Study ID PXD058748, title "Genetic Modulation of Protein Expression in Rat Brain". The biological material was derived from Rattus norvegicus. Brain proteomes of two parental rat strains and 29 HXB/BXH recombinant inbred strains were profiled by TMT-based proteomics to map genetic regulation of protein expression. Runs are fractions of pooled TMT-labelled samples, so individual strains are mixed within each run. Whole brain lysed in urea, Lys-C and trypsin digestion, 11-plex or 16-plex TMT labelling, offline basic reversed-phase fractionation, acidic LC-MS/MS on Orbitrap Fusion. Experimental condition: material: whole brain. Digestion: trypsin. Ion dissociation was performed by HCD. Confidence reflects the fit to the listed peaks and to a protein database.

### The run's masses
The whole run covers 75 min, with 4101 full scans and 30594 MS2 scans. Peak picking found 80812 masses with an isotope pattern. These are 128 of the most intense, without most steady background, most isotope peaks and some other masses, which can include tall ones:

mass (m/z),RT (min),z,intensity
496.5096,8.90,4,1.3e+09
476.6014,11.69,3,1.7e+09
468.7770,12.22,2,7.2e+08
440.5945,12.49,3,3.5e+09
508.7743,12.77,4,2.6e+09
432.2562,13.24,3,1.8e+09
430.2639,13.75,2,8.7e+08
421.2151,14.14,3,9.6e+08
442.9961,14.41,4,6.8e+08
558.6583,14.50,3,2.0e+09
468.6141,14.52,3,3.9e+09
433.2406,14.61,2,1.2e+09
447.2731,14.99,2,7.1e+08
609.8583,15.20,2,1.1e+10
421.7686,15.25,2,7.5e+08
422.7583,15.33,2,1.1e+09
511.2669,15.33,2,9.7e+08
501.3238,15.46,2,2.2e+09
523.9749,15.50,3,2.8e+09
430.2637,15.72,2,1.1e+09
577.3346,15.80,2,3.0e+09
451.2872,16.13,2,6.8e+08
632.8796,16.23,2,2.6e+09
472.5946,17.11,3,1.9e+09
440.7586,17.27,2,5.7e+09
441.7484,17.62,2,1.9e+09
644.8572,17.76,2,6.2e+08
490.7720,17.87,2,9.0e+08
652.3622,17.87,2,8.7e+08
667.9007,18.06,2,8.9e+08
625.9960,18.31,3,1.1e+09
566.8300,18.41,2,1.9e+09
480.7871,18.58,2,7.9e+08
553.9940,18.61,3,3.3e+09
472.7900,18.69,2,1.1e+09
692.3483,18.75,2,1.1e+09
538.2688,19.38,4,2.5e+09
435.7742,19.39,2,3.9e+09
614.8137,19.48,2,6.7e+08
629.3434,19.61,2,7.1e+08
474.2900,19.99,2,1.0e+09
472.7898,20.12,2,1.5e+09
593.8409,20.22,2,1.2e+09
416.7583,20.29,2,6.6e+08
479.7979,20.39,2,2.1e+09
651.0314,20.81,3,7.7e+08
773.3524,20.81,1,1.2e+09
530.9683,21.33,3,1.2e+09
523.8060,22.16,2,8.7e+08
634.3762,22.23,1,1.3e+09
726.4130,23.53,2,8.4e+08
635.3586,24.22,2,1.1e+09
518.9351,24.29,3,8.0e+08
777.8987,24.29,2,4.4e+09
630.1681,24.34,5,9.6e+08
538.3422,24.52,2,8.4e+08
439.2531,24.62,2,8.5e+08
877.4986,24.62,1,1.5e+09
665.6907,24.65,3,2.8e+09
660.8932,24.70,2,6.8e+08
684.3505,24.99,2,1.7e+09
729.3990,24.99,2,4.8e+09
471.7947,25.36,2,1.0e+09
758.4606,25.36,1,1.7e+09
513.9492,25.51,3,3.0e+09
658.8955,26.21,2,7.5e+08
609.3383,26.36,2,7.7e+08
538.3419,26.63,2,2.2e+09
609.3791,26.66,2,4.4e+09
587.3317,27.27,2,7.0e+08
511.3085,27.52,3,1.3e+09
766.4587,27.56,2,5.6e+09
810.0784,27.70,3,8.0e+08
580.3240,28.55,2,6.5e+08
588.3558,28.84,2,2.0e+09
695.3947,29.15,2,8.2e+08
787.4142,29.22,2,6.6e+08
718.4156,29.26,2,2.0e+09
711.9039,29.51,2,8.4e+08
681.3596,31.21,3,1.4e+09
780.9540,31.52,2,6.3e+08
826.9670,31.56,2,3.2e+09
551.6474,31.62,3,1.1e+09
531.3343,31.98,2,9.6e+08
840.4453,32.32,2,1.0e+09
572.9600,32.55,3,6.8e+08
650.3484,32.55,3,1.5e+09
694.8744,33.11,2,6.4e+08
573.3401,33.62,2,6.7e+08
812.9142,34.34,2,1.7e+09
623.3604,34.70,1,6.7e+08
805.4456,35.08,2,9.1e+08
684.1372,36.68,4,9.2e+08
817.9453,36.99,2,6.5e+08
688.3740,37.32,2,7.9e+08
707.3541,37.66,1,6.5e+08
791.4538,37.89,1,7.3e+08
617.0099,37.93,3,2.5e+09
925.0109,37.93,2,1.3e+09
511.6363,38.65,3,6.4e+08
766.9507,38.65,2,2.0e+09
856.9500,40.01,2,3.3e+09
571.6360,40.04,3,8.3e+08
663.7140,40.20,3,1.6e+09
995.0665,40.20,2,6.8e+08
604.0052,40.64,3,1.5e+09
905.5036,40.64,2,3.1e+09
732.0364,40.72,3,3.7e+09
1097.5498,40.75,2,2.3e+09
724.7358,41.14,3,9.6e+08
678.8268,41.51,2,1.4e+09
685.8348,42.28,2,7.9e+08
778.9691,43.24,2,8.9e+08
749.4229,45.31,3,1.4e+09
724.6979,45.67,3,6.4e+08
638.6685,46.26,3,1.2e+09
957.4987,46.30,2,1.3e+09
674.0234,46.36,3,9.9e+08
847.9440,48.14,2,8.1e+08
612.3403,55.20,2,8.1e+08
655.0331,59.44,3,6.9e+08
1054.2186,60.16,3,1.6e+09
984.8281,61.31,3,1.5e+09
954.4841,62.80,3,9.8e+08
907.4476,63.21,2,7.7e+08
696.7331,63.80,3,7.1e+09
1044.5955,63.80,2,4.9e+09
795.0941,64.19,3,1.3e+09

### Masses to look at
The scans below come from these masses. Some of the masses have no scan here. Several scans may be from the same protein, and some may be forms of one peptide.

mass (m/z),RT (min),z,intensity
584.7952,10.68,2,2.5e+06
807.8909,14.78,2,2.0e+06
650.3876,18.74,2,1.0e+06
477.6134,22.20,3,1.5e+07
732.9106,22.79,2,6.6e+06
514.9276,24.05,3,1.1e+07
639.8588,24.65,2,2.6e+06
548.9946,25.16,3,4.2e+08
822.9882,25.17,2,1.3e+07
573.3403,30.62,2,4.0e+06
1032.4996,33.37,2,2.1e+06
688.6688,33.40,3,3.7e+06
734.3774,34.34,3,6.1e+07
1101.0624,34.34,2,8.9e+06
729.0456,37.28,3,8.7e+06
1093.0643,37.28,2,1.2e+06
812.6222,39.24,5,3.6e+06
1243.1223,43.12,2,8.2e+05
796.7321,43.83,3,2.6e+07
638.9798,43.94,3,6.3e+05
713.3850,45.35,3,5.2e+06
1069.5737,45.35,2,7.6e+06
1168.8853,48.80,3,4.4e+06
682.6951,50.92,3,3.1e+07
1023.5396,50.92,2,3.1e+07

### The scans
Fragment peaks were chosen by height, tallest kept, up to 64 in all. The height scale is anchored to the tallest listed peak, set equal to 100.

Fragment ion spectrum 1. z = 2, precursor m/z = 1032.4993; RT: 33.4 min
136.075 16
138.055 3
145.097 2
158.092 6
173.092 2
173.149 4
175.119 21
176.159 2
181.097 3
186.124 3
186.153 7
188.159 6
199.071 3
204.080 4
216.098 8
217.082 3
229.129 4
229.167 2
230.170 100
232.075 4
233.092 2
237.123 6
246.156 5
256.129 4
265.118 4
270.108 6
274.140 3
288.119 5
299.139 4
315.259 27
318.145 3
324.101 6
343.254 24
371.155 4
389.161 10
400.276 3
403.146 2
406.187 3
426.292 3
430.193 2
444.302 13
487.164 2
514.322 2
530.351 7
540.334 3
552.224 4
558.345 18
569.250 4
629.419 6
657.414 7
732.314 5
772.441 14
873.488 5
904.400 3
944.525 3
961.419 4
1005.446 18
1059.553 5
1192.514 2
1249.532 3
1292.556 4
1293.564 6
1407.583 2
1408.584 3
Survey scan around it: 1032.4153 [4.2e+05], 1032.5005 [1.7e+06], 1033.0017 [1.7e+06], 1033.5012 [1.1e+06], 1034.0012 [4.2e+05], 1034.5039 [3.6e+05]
Proposed peptides:
* (tmt)-ITNVDTADTATYYC(cam)AR: almost certain, 99%
Peak annotations: y1 = 175.119, y2 = 246.156, y3 = 406.187, y4 = 569.250, y5 = 732.314, y7 = 904.400, y8 = 1005.446, y11 = 1292.556, y12 = 1407.583, b1 = 343.254, b2 = 444.302, b3 = 558.345, b4 = 657.414, b5 = 772.441, b6 = 873.488, b7 = 944.525, b8 = 1059.553, y1-NH3 = 158.092, y2-NH3 = 229.129, y3-NH3 = 389.161, y4-NH3 = 552.224, b2-H2O = 426.292, b3-H2O = 540.334, a1 = 315.259, a3 = 530.351, a4 = 629.419, int. TA-CO = 145.097, int. TA = 173.092, int. DT-H2O = 199.071, int. C(cam)A-CO = 204.080, int. TN = 216.098, int. DT = 217.082, int. C(cam)A = 232.075, int. TY-CO = 237.123, int. TAT-H2O = 256.129, int. TY = 265.118, int. DTA-H2O = 270.108, int. TAT = 274.140, int. DTA = 288.119, int. YC(cam) = 324.101, int. DTAD = 403.146, int. TNVD = 430.193, int. YYC(cam) = 487.164, immonium Y = 136.075, tag ion = 230.170, y12 isotope = 1408.584

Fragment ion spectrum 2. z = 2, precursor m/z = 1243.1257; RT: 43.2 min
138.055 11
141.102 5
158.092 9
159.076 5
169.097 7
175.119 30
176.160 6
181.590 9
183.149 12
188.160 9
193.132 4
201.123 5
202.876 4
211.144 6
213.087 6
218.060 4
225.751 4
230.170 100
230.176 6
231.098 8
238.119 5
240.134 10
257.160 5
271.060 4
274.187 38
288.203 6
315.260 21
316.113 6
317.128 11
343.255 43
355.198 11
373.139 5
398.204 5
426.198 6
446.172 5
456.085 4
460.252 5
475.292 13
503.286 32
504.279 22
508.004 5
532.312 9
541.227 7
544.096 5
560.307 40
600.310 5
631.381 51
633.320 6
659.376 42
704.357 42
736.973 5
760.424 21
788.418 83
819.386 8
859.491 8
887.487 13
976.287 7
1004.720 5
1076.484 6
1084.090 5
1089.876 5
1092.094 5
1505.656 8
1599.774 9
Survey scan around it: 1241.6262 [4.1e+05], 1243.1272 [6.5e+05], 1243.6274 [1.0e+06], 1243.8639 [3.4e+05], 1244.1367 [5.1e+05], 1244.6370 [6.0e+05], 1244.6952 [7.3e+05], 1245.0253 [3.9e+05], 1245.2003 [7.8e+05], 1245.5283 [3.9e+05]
Proposed peptides:
* (tmt)-LC(cam)GVEVPLGSPAAGEDAETEVR: almost certain, 99%
Peak annotations: y1 = 175.119, y2 = 274.187, y4 = 504.279, y5 = 633.320, y6 = 704.357, y7 = 819.386, y10 = 1076.484, b1 = 343.255, b2 = 503.286, b3 = 560.307, b4 = 659.376, b5 = 788.418, b6 = 887.487, y1-NH3 = 158.092, y2-NH3 = 257.160, a1 = 315.260, a2 = 475.292, a3 = 532.312, a4 = 631.381, a5 = 760.424, a6 = 859.491, int. PA-CO = 141.102, int. PA = 169.097, int. PL-CO = 183.149, int. PL = 211.144, int. ET-H2O = 213.087, int. C(cam)G = 218.060, int. ET = 231.098, int. PAA = 240.134, int. EDA = 316.113, int. C(cam)GV = 317.128, int. PLGS = 355.198, int. AGED = 373.139, int. PAAGE = 426.198, int. C(cam)GVE = 446.172, int. PAAGED = 541.227, tag ion = 230.170

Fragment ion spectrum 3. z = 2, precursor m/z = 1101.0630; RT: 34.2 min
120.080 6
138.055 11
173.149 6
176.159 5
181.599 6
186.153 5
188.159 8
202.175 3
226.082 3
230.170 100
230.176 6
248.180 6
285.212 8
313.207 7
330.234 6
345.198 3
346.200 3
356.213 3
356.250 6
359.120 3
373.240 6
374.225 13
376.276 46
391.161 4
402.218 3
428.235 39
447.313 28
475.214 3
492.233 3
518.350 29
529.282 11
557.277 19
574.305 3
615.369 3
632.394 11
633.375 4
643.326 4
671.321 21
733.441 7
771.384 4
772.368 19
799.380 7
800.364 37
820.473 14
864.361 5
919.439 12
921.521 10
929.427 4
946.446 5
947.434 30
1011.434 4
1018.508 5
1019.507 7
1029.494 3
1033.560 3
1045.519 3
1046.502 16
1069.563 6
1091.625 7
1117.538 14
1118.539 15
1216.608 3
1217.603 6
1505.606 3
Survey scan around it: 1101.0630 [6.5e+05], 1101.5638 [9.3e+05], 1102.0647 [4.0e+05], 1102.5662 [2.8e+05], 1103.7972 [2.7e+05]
Proposed peptides:
* (tmt)-M(ox)DENEFVAVTSTNAAK(tmt): almost certain, 99%
Peak annotations: y1 = 376.276, y2 = 447.313, y3 = 518.350, y4 = 632.394, y5 = 733.441, y6 = 820.473, y7 = 921.521, y9 = 1091.625, b2 = 492.233, b5 = 864.361, b6 = 1011.434, y4-NH3 = 615.369, b2-CH4SO = 428.235, b3-CH4SO = 557.277, b4-CH4SO = 671.321, b5-CH4SO = 800.364, b6-CH4SO = 947.434, b7-CH4SO = 1046.502, b8-CH4SO = 1117.538, b9-CH4SO = 1216.608, int. DEN = 359.120, int. NEF = 391.161, immonium F = 120.080, tag ion = 230.170, b8-CH4SO isotope = 1118.539

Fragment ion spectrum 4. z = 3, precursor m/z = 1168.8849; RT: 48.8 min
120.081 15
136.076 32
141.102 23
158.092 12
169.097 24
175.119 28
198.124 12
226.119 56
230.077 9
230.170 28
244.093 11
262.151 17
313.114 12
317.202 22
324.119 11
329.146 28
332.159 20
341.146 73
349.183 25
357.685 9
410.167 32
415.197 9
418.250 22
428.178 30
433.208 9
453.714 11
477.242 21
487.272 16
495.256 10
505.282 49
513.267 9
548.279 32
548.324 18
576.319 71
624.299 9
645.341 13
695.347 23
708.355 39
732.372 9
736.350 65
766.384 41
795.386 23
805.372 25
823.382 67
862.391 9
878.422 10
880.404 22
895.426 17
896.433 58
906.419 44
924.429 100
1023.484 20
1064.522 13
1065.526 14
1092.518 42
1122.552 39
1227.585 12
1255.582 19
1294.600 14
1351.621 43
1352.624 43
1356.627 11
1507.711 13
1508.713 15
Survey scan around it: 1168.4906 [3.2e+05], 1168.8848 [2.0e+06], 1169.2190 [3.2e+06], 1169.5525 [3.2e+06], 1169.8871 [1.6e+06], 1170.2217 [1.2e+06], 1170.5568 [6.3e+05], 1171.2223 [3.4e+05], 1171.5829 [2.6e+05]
Proposed peptides:
* (tmt)-STSAC(cam)STPAYTPQDSLTGVGGDVQEAFAQSSR: almost certain, 99%
Peak annotations: y1 = 175.119, y2 = 262.151, y3 = 349.183, y4 = 477.242, y5 = 548.279, y6 = 695.347, y7 = 766.384, y8 = 895.426, y9 = 1023.484, y10 = 1122.552, y12 = 1294.600, y13 = 1351.621, y15 = 1507.711, b1 = 317.202, b2 = 418.250, b3 = 505.282, b4 = 576.319, b5 = 736.350, b6 = 823.382, b7 = 924.429, b9 = 1092.518, b10 = 1255.582, b11 = 1356.627, y1-NH3 = 158.092, y3-NH3 = 332.159, y18-NH3²⁺ = 896.433, b3-H2O = 487.272, b6-H2O = 805.372, b7-H2O = 906.419, a4 = 548.324, a5 = 708.355, a6 = 795.386, a9 = 1064.522, a10 = 1227.585, int. PA-CO = 141.102, int. PA = 169.097, int. PQ-CO = 198.124, int. PQ = 226.119, int. GGD = 230.077, int. QD = 244.093, int. QEA = 329.146, int. PQD = 341.146, int. PQDS = 428.178, int. TPAY = 433.208, immonium F = 120.081, immonium Y = 136.076, tag ion = 230.170, a9 isotope = 1065.526, y13 isotope = 1352.624, y15 isotope = 1508.713

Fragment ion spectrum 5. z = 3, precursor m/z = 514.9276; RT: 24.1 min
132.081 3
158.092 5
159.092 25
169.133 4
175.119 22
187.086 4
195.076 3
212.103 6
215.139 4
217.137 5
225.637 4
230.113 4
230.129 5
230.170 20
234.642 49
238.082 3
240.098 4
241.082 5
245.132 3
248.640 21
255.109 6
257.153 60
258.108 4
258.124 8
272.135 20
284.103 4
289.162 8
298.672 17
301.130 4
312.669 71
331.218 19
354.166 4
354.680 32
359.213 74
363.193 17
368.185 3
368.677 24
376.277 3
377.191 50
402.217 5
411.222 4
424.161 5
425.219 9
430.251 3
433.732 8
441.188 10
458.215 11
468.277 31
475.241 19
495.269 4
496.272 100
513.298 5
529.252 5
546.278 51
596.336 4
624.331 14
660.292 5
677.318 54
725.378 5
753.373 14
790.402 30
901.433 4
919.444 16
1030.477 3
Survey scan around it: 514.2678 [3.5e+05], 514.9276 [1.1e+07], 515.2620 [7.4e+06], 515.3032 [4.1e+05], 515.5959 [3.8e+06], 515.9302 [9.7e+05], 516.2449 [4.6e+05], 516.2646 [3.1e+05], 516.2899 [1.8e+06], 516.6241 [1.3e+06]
Proposed peptides:
* (tmt)-EHQELMAWNR: almost certain, 99%
Peak annotations: y1 = 175.119, y2 = 289.162, y3 = 475.241, y4 = 546.278, y5 = 677.318, y6 = 790.402, y7 = 919.444, b1 = 359.213, b2 = 496.272, b2²⁺ = 248.640, b3 = 624.331, b3²⁺ = 312.669, b4 = 753.373, b4²⁺ = 377.191, b5²⁺ = 433.732, y1-NH3 = 158.092, y2-NH3 = 272.135, y3-NH3 = 458.215, y4-NH3 = 529.252, y5-NH3 = 660.292, y7-H2O = 901.433, y8-NH3 = 1030.477, b4-H2O²⁺ = 368.185, b4-NH3²⁺ = 368.677, b5-NH3²⁺ = 425.219, a1 = 331.218, a2 = 468.277, a3 = 596.336, a4 = 725.378, int. LM-CO = 217.137, int. QE-CO = 230.113, int. AW-CO = 230.129, int. QE-H2O = 240.098, int. LM = 245.132, int. QE = 258.108, int. AW = 258.124, int. WN = 301.130, immonium W = 159.092, tag ion = 230.170

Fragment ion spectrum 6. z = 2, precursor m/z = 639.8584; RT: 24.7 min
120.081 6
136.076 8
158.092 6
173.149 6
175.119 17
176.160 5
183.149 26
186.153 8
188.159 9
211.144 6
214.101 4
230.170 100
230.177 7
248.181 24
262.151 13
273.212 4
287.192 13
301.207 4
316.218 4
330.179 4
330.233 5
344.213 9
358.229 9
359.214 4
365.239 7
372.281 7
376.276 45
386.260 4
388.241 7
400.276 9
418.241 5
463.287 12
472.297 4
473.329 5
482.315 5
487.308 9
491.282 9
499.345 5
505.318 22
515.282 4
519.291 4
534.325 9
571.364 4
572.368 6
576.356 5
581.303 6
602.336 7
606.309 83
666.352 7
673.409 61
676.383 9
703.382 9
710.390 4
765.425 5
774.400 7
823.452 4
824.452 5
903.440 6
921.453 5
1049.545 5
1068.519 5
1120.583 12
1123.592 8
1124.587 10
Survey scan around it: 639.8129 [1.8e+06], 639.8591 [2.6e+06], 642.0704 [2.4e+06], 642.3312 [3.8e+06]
Proposed peptides:
* (tmt)-GGFDPAEK(tmt): almost certain, 99%
Peak annotations: y1 = 376.276, y2 = 505.318, y3 = 576.356, y4 = 673.409, b1 = 287.192, b2 = 344.213, b3 = 491.282, b4 = 606.309, b6 = 774.400, b7 = 903.440, y2-H2O = 487.308, a2 = 316.218, a3 = 463.287, immonium F = 120.081, tag ion = 230.170

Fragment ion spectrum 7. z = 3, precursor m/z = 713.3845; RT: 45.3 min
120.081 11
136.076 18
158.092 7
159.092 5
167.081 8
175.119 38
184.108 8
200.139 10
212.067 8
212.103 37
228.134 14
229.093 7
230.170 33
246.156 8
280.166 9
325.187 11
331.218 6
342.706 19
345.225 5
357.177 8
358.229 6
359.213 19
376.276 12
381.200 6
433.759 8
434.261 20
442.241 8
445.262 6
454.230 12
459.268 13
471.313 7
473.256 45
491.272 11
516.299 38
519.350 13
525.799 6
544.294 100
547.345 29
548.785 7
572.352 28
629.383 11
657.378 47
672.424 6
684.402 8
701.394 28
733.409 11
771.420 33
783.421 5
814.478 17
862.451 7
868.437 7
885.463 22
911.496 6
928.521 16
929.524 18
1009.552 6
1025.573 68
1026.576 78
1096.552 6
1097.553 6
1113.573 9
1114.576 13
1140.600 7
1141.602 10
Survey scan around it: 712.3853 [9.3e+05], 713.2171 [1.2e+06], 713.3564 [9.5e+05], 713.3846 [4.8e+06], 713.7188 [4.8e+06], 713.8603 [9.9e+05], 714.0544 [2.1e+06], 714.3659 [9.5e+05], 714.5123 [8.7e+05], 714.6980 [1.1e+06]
Proposed peptides:
* (tmt)-ENALNNLDPNIELNVAR: almost certain, 99%
Peak annotations: y1 = 175.119, y2 = 246.156, y3 = 345.225, y4 = 459.268, y5 = 572.352, y6 = 701.394, y7 = 814.478, y8 = 928.521, y9 = 1025.573, y10 = 1140.600, b1 = 359.213, b2 = 473.256, b3 = 544.294, b4 = 657.378, b5 = 771.420, b6 = 885.463, b8 = 1113.573, y1-NH3 = 158.092, y4-NH3 = 442.241, y8-NH3 = 911.496, b6-NH3 = 868.437, b8-NH3 = 1096.552, a1 = 331.218, a2 = 445.262, a3 = 516.299, a4 = 629.383, int. PN-CO = 184.108, int. LN-CO = 200.139, int. PN = 212.103, int. LN = 228.134, int. NN = 229.093, int. PNI = 325.187, int. NIE = 357.177, int. PNIE = 454.230, tag ion = 230.170, y8 isotope = 929.524, y9 isotope = 1026.576, b8-NH3 isotope = 1097.553

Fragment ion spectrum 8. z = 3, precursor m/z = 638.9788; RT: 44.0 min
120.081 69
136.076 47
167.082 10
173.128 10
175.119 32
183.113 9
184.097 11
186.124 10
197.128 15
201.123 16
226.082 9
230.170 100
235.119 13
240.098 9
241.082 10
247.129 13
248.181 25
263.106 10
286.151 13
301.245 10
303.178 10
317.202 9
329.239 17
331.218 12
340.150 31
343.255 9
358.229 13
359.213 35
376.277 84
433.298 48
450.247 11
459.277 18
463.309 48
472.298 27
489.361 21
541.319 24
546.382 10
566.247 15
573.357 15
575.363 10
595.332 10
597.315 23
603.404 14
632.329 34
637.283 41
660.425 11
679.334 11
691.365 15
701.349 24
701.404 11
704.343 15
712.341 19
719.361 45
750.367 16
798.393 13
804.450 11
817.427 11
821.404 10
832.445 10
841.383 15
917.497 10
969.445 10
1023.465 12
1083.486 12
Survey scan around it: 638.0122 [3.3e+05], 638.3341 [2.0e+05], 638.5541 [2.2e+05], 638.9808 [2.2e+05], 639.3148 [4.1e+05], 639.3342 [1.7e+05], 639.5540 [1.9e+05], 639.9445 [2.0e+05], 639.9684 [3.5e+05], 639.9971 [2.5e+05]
Proposed peptides:
* (tmt)-ELC(cam)SLNQEDFFQR: almost certain, 99%
Peak annotations: y1 = 175.119, y2 = 303.178, y3 = 450.247, y4 = 597.315, y5 = 712.341, y6 = 841.383, y7 = 969.445, y8 = 1083.486, b1 = 359.213, b2 = 472.298, b3 = 632.329, b4 = 719.361, b5 = 832.445, y2-NH3 = 286.151, b4-H2O = 701.349, a1 = 331.218, a4 = 691.365, a5 = 804.450, immonium F = 120.081, tag ion = 230.170

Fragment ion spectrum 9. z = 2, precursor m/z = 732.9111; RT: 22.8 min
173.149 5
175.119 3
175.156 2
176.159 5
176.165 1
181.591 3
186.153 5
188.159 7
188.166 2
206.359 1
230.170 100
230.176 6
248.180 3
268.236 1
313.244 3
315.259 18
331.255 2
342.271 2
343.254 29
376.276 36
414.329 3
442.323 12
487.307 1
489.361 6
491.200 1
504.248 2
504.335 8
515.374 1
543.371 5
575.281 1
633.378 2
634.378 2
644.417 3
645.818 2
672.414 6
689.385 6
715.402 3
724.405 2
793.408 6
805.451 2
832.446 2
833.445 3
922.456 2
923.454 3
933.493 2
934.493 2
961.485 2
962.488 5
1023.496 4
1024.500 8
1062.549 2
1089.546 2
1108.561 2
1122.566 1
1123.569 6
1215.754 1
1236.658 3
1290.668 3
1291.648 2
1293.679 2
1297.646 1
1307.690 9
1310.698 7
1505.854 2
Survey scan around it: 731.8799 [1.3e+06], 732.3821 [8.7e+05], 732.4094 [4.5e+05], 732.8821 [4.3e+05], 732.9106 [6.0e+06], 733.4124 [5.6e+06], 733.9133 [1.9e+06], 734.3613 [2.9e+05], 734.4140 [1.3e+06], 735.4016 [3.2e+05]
Proposed peptides:
* (tmt)-LVTEC(cam)EQK(tmt): almost certain, 99%
Peak annotations: y1 = 376.276, y2 = 504.335, y3 = 633.378, y4 = 793.408, y5 = 922.456, y6 = 1023.496, y7 = 1122.566, b1 = 343.254, b2 = 442.323, b3 = 543.371, b4 = 672.414, b5 = 832.446, b6 = 961.485, b7 = 1089.546, y2-NH3 = 487.307, a1 = 315.259, a2 = 414.329, a3 = 515.374, a4 = 644.417, a6 = 933.493, tag ion = 230.170, a6 isotope = 934.493

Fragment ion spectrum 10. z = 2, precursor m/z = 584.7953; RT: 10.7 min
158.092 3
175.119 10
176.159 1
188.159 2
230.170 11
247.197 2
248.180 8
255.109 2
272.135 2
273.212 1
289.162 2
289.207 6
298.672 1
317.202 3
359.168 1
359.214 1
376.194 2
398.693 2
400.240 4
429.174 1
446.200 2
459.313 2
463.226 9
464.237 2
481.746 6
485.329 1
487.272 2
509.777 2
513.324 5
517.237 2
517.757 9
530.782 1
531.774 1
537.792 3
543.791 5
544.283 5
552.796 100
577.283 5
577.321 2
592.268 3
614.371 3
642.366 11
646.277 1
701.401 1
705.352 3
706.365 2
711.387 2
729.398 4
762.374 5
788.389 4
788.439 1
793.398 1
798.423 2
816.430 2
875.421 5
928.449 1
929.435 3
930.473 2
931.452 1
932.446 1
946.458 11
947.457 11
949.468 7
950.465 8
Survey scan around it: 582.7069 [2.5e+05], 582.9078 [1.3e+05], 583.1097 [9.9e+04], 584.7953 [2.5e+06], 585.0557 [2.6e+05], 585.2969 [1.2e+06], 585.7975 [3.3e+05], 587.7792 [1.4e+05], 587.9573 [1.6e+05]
Proposed peptides:
* (tmt)-SM(ox)LESSNR: almost certain, 99%
Peak annotations: y1 = 175.119, y2 = 289.162, y3 = 376.194, y4 = 463.226, y5 = 592.268, y6 = 705.352, b1 = 317.202, b2 = 464.237, b3 = 577.321, b4 = 706.365, b5 = 793.398, y1-NH3 = 158.092, y2-NH3 = 272.135, y3-NH3 = 359.168, y4-NH3 = 446.200, y7-CH4SO = 788.389, b2-CH4SO = 400.240, b3-CH4SO = 513.324, b4-CH4SO = 642.366, b5-CH4SO = 729.398, b6-CH4SO = 816.430, b7-CH4SO = 930.473, a1 = 289.207, p-CH4SO²⁺ = 552.796, tag ion = 230.170

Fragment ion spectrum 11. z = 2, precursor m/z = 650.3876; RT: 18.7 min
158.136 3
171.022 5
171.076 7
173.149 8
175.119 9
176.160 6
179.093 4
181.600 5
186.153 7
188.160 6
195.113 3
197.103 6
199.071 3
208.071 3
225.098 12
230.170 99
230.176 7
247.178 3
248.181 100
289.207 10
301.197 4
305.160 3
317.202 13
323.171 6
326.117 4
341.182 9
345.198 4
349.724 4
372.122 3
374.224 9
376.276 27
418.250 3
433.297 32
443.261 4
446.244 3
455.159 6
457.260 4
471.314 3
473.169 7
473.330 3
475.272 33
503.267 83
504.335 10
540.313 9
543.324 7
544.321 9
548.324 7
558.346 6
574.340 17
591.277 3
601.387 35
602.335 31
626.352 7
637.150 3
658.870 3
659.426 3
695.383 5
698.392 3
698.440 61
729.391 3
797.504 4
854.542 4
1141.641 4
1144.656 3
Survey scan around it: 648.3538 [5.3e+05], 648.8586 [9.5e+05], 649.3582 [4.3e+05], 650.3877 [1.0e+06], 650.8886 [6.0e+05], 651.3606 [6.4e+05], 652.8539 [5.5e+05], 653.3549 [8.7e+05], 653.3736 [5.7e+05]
Proposed peptides:
* (tmt)-SGEVPPQK(tmt): almost certain, 99%
Peak annotations: y1 = 376.276, y2 = 504.335, y3 = 601.387, y4 = 698.440, y4²⁺ = 349.724, y5 = 797.504, b1 = 317.202, b2 = 374.224, b3 = 503.267, b4 = 602.335, a1 = 289.207, a3 = 475.272, a4 = 574.340, int. PPQ = 323.171, tag ion = 230.170

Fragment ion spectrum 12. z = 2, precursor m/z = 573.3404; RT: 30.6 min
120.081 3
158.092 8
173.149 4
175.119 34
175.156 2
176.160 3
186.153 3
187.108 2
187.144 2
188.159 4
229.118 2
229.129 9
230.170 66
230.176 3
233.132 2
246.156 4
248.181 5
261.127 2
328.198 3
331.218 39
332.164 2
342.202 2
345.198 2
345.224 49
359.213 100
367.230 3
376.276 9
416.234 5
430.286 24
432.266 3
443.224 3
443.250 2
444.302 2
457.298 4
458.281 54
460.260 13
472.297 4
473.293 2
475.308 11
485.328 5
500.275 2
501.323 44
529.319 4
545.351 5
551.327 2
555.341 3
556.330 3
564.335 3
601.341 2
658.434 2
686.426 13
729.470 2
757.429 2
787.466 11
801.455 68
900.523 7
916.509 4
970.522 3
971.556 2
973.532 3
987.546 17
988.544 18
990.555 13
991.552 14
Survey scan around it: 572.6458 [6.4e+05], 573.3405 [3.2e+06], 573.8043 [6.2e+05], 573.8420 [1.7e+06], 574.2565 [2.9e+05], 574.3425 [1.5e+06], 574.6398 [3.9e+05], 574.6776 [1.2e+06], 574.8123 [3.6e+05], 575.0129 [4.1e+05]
Proposed peptides:
* (tmt)-ETLIDVAR: more likely than not, 75%
Peak annotations: y1 = 175.119, y2 = 246.156, y3 = 345.224, y7 = 787.466, b1 = 359.213, b2 = 460.260, b4 = 686.426, b5 = 801.455, b6 = 900.523, b7 = 971.556, y1-NH3 = 158.092, y2-NH3 = 229.129, y3-NH3 = 328.198, y4-NH3 = 443.224, a1 = 331.218, a2 = 432.266, a3 = 545.351, a4 = 658.434, p-H2O²⁺ = 564.335, int. ID = 229.118, int. LID = 342.202, int. TLID = 443.250, tag ion = 230.170

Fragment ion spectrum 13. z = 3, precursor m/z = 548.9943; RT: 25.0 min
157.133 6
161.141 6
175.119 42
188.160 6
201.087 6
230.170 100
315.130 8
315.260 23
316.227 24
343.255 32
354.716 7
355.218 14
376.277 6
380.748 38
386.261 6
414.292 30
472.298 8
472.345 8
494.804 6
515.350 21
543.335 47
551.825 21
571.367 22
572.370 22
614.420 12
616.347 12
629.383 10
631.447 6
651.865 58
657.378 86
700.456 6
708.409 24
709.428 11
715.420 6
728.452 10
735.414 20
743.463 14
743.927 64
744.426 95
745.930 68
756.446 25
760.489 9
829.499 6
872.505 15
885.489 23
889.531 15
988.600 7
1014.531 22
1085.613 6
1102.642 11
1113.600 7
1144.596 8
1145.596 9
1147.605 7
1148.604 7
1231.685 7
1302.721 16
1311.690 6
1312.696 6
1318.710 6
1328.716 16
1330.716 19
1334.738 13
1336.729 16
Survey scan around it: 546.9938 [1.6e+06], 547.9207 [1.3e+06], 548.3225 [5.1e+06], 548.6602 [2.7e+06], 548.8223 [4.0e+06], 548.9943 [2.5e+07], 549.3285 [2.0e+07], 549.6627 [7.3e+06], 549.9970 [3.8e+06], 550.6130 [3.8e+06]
Proposed peptides:
* (tmt)-IAENVEEVK(tmt)R: almost certain, 99%
Peak annotations: y1 = 175.119, y3 = 631.447, y3²⁺ = 316.227, y4 = 760.489, y4²⁺ = 380.748, y5 = 889.531, y6 = 988.600, y6²⁺ = 494.804, y7 = 1102.642, y7²⁺ = 551.825, y8 = 1231.685, y8²⁺ = 616.347, y9 = 1302.721, y9²⁺ = 651.865, b1 = 343.255, b2 = 414.292, b3 = 543.335, b4 = 657.378, b5 = 756.446, b6 = 885.489, b7 = 1014.531, b8 = 1113.600, y2-NH3 = 515.350, y3-NH3 = 614.420, y4-NH3 = 743.463, y5-NH3 = 872.505, y7-NH3 = 1085.613, a1 = 315.260, a4 = 629.383, a5 = 728.452, int. AE = 201.087, int. AEN = 315.130, int. EEVK(tmt) = 715.420, tag ion = 230.170

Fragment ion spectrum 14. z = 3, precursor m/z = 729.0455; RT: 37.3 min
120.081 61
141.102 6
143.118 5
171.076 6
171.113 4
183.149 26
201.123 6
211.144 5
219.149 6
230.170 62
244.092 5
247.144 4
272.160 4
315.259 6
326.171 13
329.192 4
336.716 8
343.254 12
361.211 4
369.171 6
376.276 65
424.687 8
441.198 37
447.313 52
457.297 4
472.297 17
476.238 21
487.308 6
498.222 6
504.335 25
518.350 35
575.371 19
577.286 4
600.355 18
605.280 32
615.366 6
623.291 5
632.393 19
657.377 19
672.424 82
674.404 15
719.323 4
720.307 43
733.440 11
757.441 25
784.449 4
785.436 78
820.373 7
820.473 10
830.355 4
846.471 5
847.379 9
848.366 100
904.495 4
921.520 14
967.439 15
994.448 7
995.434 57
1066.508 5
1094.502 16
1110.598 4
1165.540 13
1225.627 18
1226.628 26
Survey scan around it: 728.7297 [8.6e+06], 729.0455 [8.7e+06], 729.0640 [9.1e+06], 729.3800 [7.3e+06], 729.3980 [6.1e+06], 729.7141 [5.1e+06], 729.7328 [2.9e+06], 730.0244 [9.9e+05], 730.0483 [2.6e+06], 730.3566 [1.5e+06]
Relative to scan 3, the neutral mass is about 16.00 Da lighter. Recurring here: that scan's y1, y2, y3, y4, y5, y6 and y7. Shifted by that mass: scan 3's b2 to 476.238, b5 to 848.366, b6 to 995.434.
Proposed peptides:
* (tmt)-MDENEFVAVTSTNAAK(tmt): almost certain, 99%
Peak annotations: y1 = 376.276, y2 = 447.313, y3 = 518.350, y4 = 632.393, y5 = 733.440, y6 = 820.473, y7 = 921.520, b1 = 361.211, b2 = 476.238, b3 = 605.280, b4 = 719.323, b5 = 848.366, b6 = 995.434, b7 = 1094.502, b8 = 1165.540, y4-NH3 = 615.366, y7-NH3 = 904.495, b5-H2O = 830.355, a3 = 577.286, a5 = 820.373, a6 = 967.439, a7 = 1066.508, int. VA-CO = 143.118, int. VA = 171.113, int. VT = 201.123, int. FV-CO = 219.149, int. EN = 244.092, int. FV = 247.144, int. AVT = 272.160, immonium F = 120.081, tag ion = 230.170

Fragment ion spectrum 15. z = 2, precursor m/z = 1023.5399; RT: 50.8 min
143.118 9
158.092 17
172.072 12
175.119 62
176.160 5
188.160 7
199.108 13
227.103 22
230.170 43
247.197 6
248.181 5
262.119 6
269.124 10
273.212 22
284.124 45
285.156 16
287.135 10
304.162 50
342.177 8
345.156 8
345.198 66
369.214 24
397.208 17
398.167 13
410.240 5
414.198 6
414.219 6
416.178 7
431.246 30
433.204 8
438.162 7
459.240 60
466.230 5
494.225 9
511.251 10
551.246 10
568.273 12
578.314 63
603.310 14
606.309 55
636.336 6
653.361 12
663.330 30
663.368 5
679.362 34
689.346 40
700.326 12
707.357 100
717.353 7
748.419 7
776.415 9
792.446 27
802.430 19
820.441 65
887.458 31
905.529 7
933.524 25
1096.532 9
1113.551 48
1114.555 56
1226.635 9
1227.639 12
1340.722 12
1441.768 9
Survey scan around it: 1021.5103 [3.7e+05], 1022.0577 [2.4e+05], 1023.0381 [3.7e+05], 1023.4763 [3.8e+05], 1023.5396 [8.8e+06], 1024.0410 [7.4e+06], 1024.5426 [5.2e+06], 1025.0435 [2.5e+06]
Proposed peptides:
* (tmt)-DNFTLIPEGINGIEER: almost certain, 99%
Peak annotations: y1 = 175.119, y2 = 304.162, y3 = 433.204, y5 = 603.310, y6 = 717.353, y8 = 887.458, y10 = 1113.551, y11 = 1226.635, b1 = 345.198, b2 = 459.240, b3 = 606.309, b4 = 707.357, b5 = 820.441, b6 = 933.524, y1-NH3 = 158.092, y2-NH3 = 287.135, y3-NH3 = 416.178, y6-NH3 = 700.326, y10-NH3 = 1096.532, b4-H2O = 689.346, b5-H2O = 802.430, a2 = 431.246, a3 = 578.314, a4 = 679.362, a5 = 792.446, a6 = 905.529, int. NG = 172.072, int. PE-CO = 199.108, int. PE = 227.103, int. NF = 262.119, int. PEG = 284.124, int. GIN = 285.156, int. GING = 342.177, int. IPEG = 397.208, int. EGIN = 414.198, int. PEGIN = 511.251, int. PEGING = 568.273, tag ion = 230.170, y10 isotope = 1114.555, y11 isotope = 1227.639

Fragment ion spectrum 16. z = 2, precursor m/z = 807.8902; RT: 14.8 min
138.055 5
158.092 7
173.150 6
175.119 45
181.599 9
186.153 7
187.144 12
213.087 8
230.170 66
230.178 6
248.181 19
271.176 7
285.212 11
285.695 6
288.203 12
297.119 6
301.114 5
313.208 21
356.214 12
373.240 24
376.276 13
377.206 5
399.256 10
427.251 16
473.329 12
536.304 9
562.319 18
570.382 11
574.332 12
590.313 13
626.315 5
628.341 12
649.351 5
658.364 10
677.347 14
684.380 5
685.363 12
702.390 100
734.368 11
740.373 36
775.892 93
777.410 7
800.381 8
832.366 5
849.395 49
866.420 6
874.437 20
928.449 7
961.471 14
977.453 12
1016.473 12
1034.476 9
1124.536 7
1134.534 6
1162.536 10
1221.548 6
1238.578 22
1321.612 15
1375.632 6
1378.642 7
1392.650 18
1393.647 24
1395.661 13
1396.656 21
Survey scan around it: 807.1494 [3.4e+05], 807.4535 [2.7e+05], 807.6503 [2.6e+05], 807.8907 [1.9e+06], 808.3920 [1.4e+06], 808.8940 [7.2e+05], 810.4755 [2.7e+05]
Proposed peptides:
* (tmt)-M(ox)NYSGDQGQTIR: almost certain, 99%
Peak annotations: y1 = 175.119, y2 = 288.203, y5 = 574.332, y6 = 702.390, y8 = 874.437, y9 = 961.471, y10 = 1124.536, y11 = 1238.578, b1 = 377.206, y1-NH3 = 158.092, y2-NH3 = 271.176, y6-H2O = 684.380, y6-NH3 = 685.363, y11-NH3 = 1221.548, b2-CH4SO = 427.251, b3-CH4SO = 590.313, b4-CH4SO = 677.347, b5-CH4SO = 734.368, b6-CH4SO = 849.395, b7-CH4SO = 977.453, b8-CH4SO = 1034.476, b9-CH4SO = 1162.536, a3 = 626.315, p-CH4SO²⁺ = 775.892, int. GDQ = 301.114, tag ion = 230.170

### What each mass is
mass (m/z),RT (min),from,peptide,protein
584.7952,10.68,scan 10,(tmt)-SM(ox)LESSNR,Dtna
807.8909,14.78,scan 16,(tmt)-M(ox)NYSGDQGQTIR,Ubr4
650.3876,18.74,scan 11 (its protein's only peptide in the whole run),(tmt)-SGEVPPQK(tmt),Lin7c (rests on one peptide)
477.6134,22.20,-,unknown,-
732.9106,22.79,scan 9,(tmt)-LVTEC(cam)EQK(tmt),Gabpa
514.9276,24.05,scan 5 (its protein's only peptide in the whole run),(tmt)-EHQELMAWNR,Mrps26 (rests on one peptide)
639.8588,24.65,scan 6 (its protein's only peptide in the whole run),(tmt)-GGFDPAEK(tmt),LIM and senescent cell antigen-like-containing domain protein (A6K3T2) (rests on one peptide)
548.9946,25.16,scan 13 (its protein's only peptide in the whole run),(tmt)-IAENVEEVK(tmt)R,Stx1a (rests on one peptide)
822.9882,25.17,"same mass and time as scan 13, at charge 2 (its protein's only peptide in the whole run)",(tmt)-IAENVEEVK(tmt)R,Stx1a (rests on one peptide)
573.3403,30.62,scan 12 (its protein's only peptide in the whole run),(tmt)-ETLIDVAR (uncertain),"Cct6a, if the peptide is right (rests on one peptide)"
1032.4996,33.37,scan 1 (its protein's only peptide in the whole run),(tmt)-ITNVDTADTATYYC(cam)AR,Igh-6 (rests on one peptide)
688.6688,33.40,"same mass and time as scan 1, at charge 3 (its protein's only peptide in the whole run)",(tmt)-ITNVDTADTATYYC(cam)AR,Igh-6 (rests on one peptide)
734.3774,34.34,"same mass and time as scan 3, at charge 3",(tmt)-M(ox)DENEFVAVTSTNAAK(tmt),Dpysl4
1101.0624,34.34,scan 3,(tmt)-M(ox)DENEFVAVTSTNAAK(tmt),Dpysl4
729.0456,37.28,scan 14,(tmt)-MDENEFVAVTSTNAAK(tmt),Dpysl4
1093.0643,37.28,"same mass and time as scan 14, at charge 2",(tmt)-MDENEFVAVTSTNAAK(tmt),Dpysl4
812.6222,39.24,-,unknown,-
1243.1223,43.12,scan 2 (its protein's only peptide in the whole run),(tmt)-LC(cam)GVEVPLGSPAAGEDAETEVR,Sgpp1 (rests on one peptide)
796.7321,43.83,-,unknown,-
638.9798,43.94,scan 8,(tmt)-ELC(cam)SLNQEDFFQR,Gabpa
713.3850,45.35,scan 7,(tmt)-ENALNNLDPNIELNVAR,Dtna
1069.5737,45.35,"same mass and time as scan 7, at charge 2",(tmt)-ENALNNLDPNIELNVAR,Dtna
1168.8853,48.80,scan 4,(tmt)-STSAC(cam)STPAYTPQDSLTGVGGDVQEAFAQSSR,Dtna
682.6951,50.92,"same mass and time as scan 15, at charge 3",(tmt)-DNFTLIPEGINGIEER,Dpysl4
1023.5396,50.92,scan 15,(tmt)-DNFTLIPEGINGIEER,Dpysl4

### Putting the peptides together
- Scans 3, 14 and 15: 2 peptides of Dihydropyrimidinase-related protein 4 (Dpysl4, Q62951). These scans cover residues 338-353 and 367-382 of its 564 residues.
- Scans 4, 7 and 10: 3 peptides of Dystrobrevin (Dtna, A0ABK0LZA1). These scans cover residues 64-80, 362-369 and 519-550 of its 736 residues.
- Scans 8 and 9: 2 peptides of GA binding protein transcription factor subunit alpha (Gabpa, D4ACQ9). These scans cover residues 221-233 and 419-426 of its 456 residues.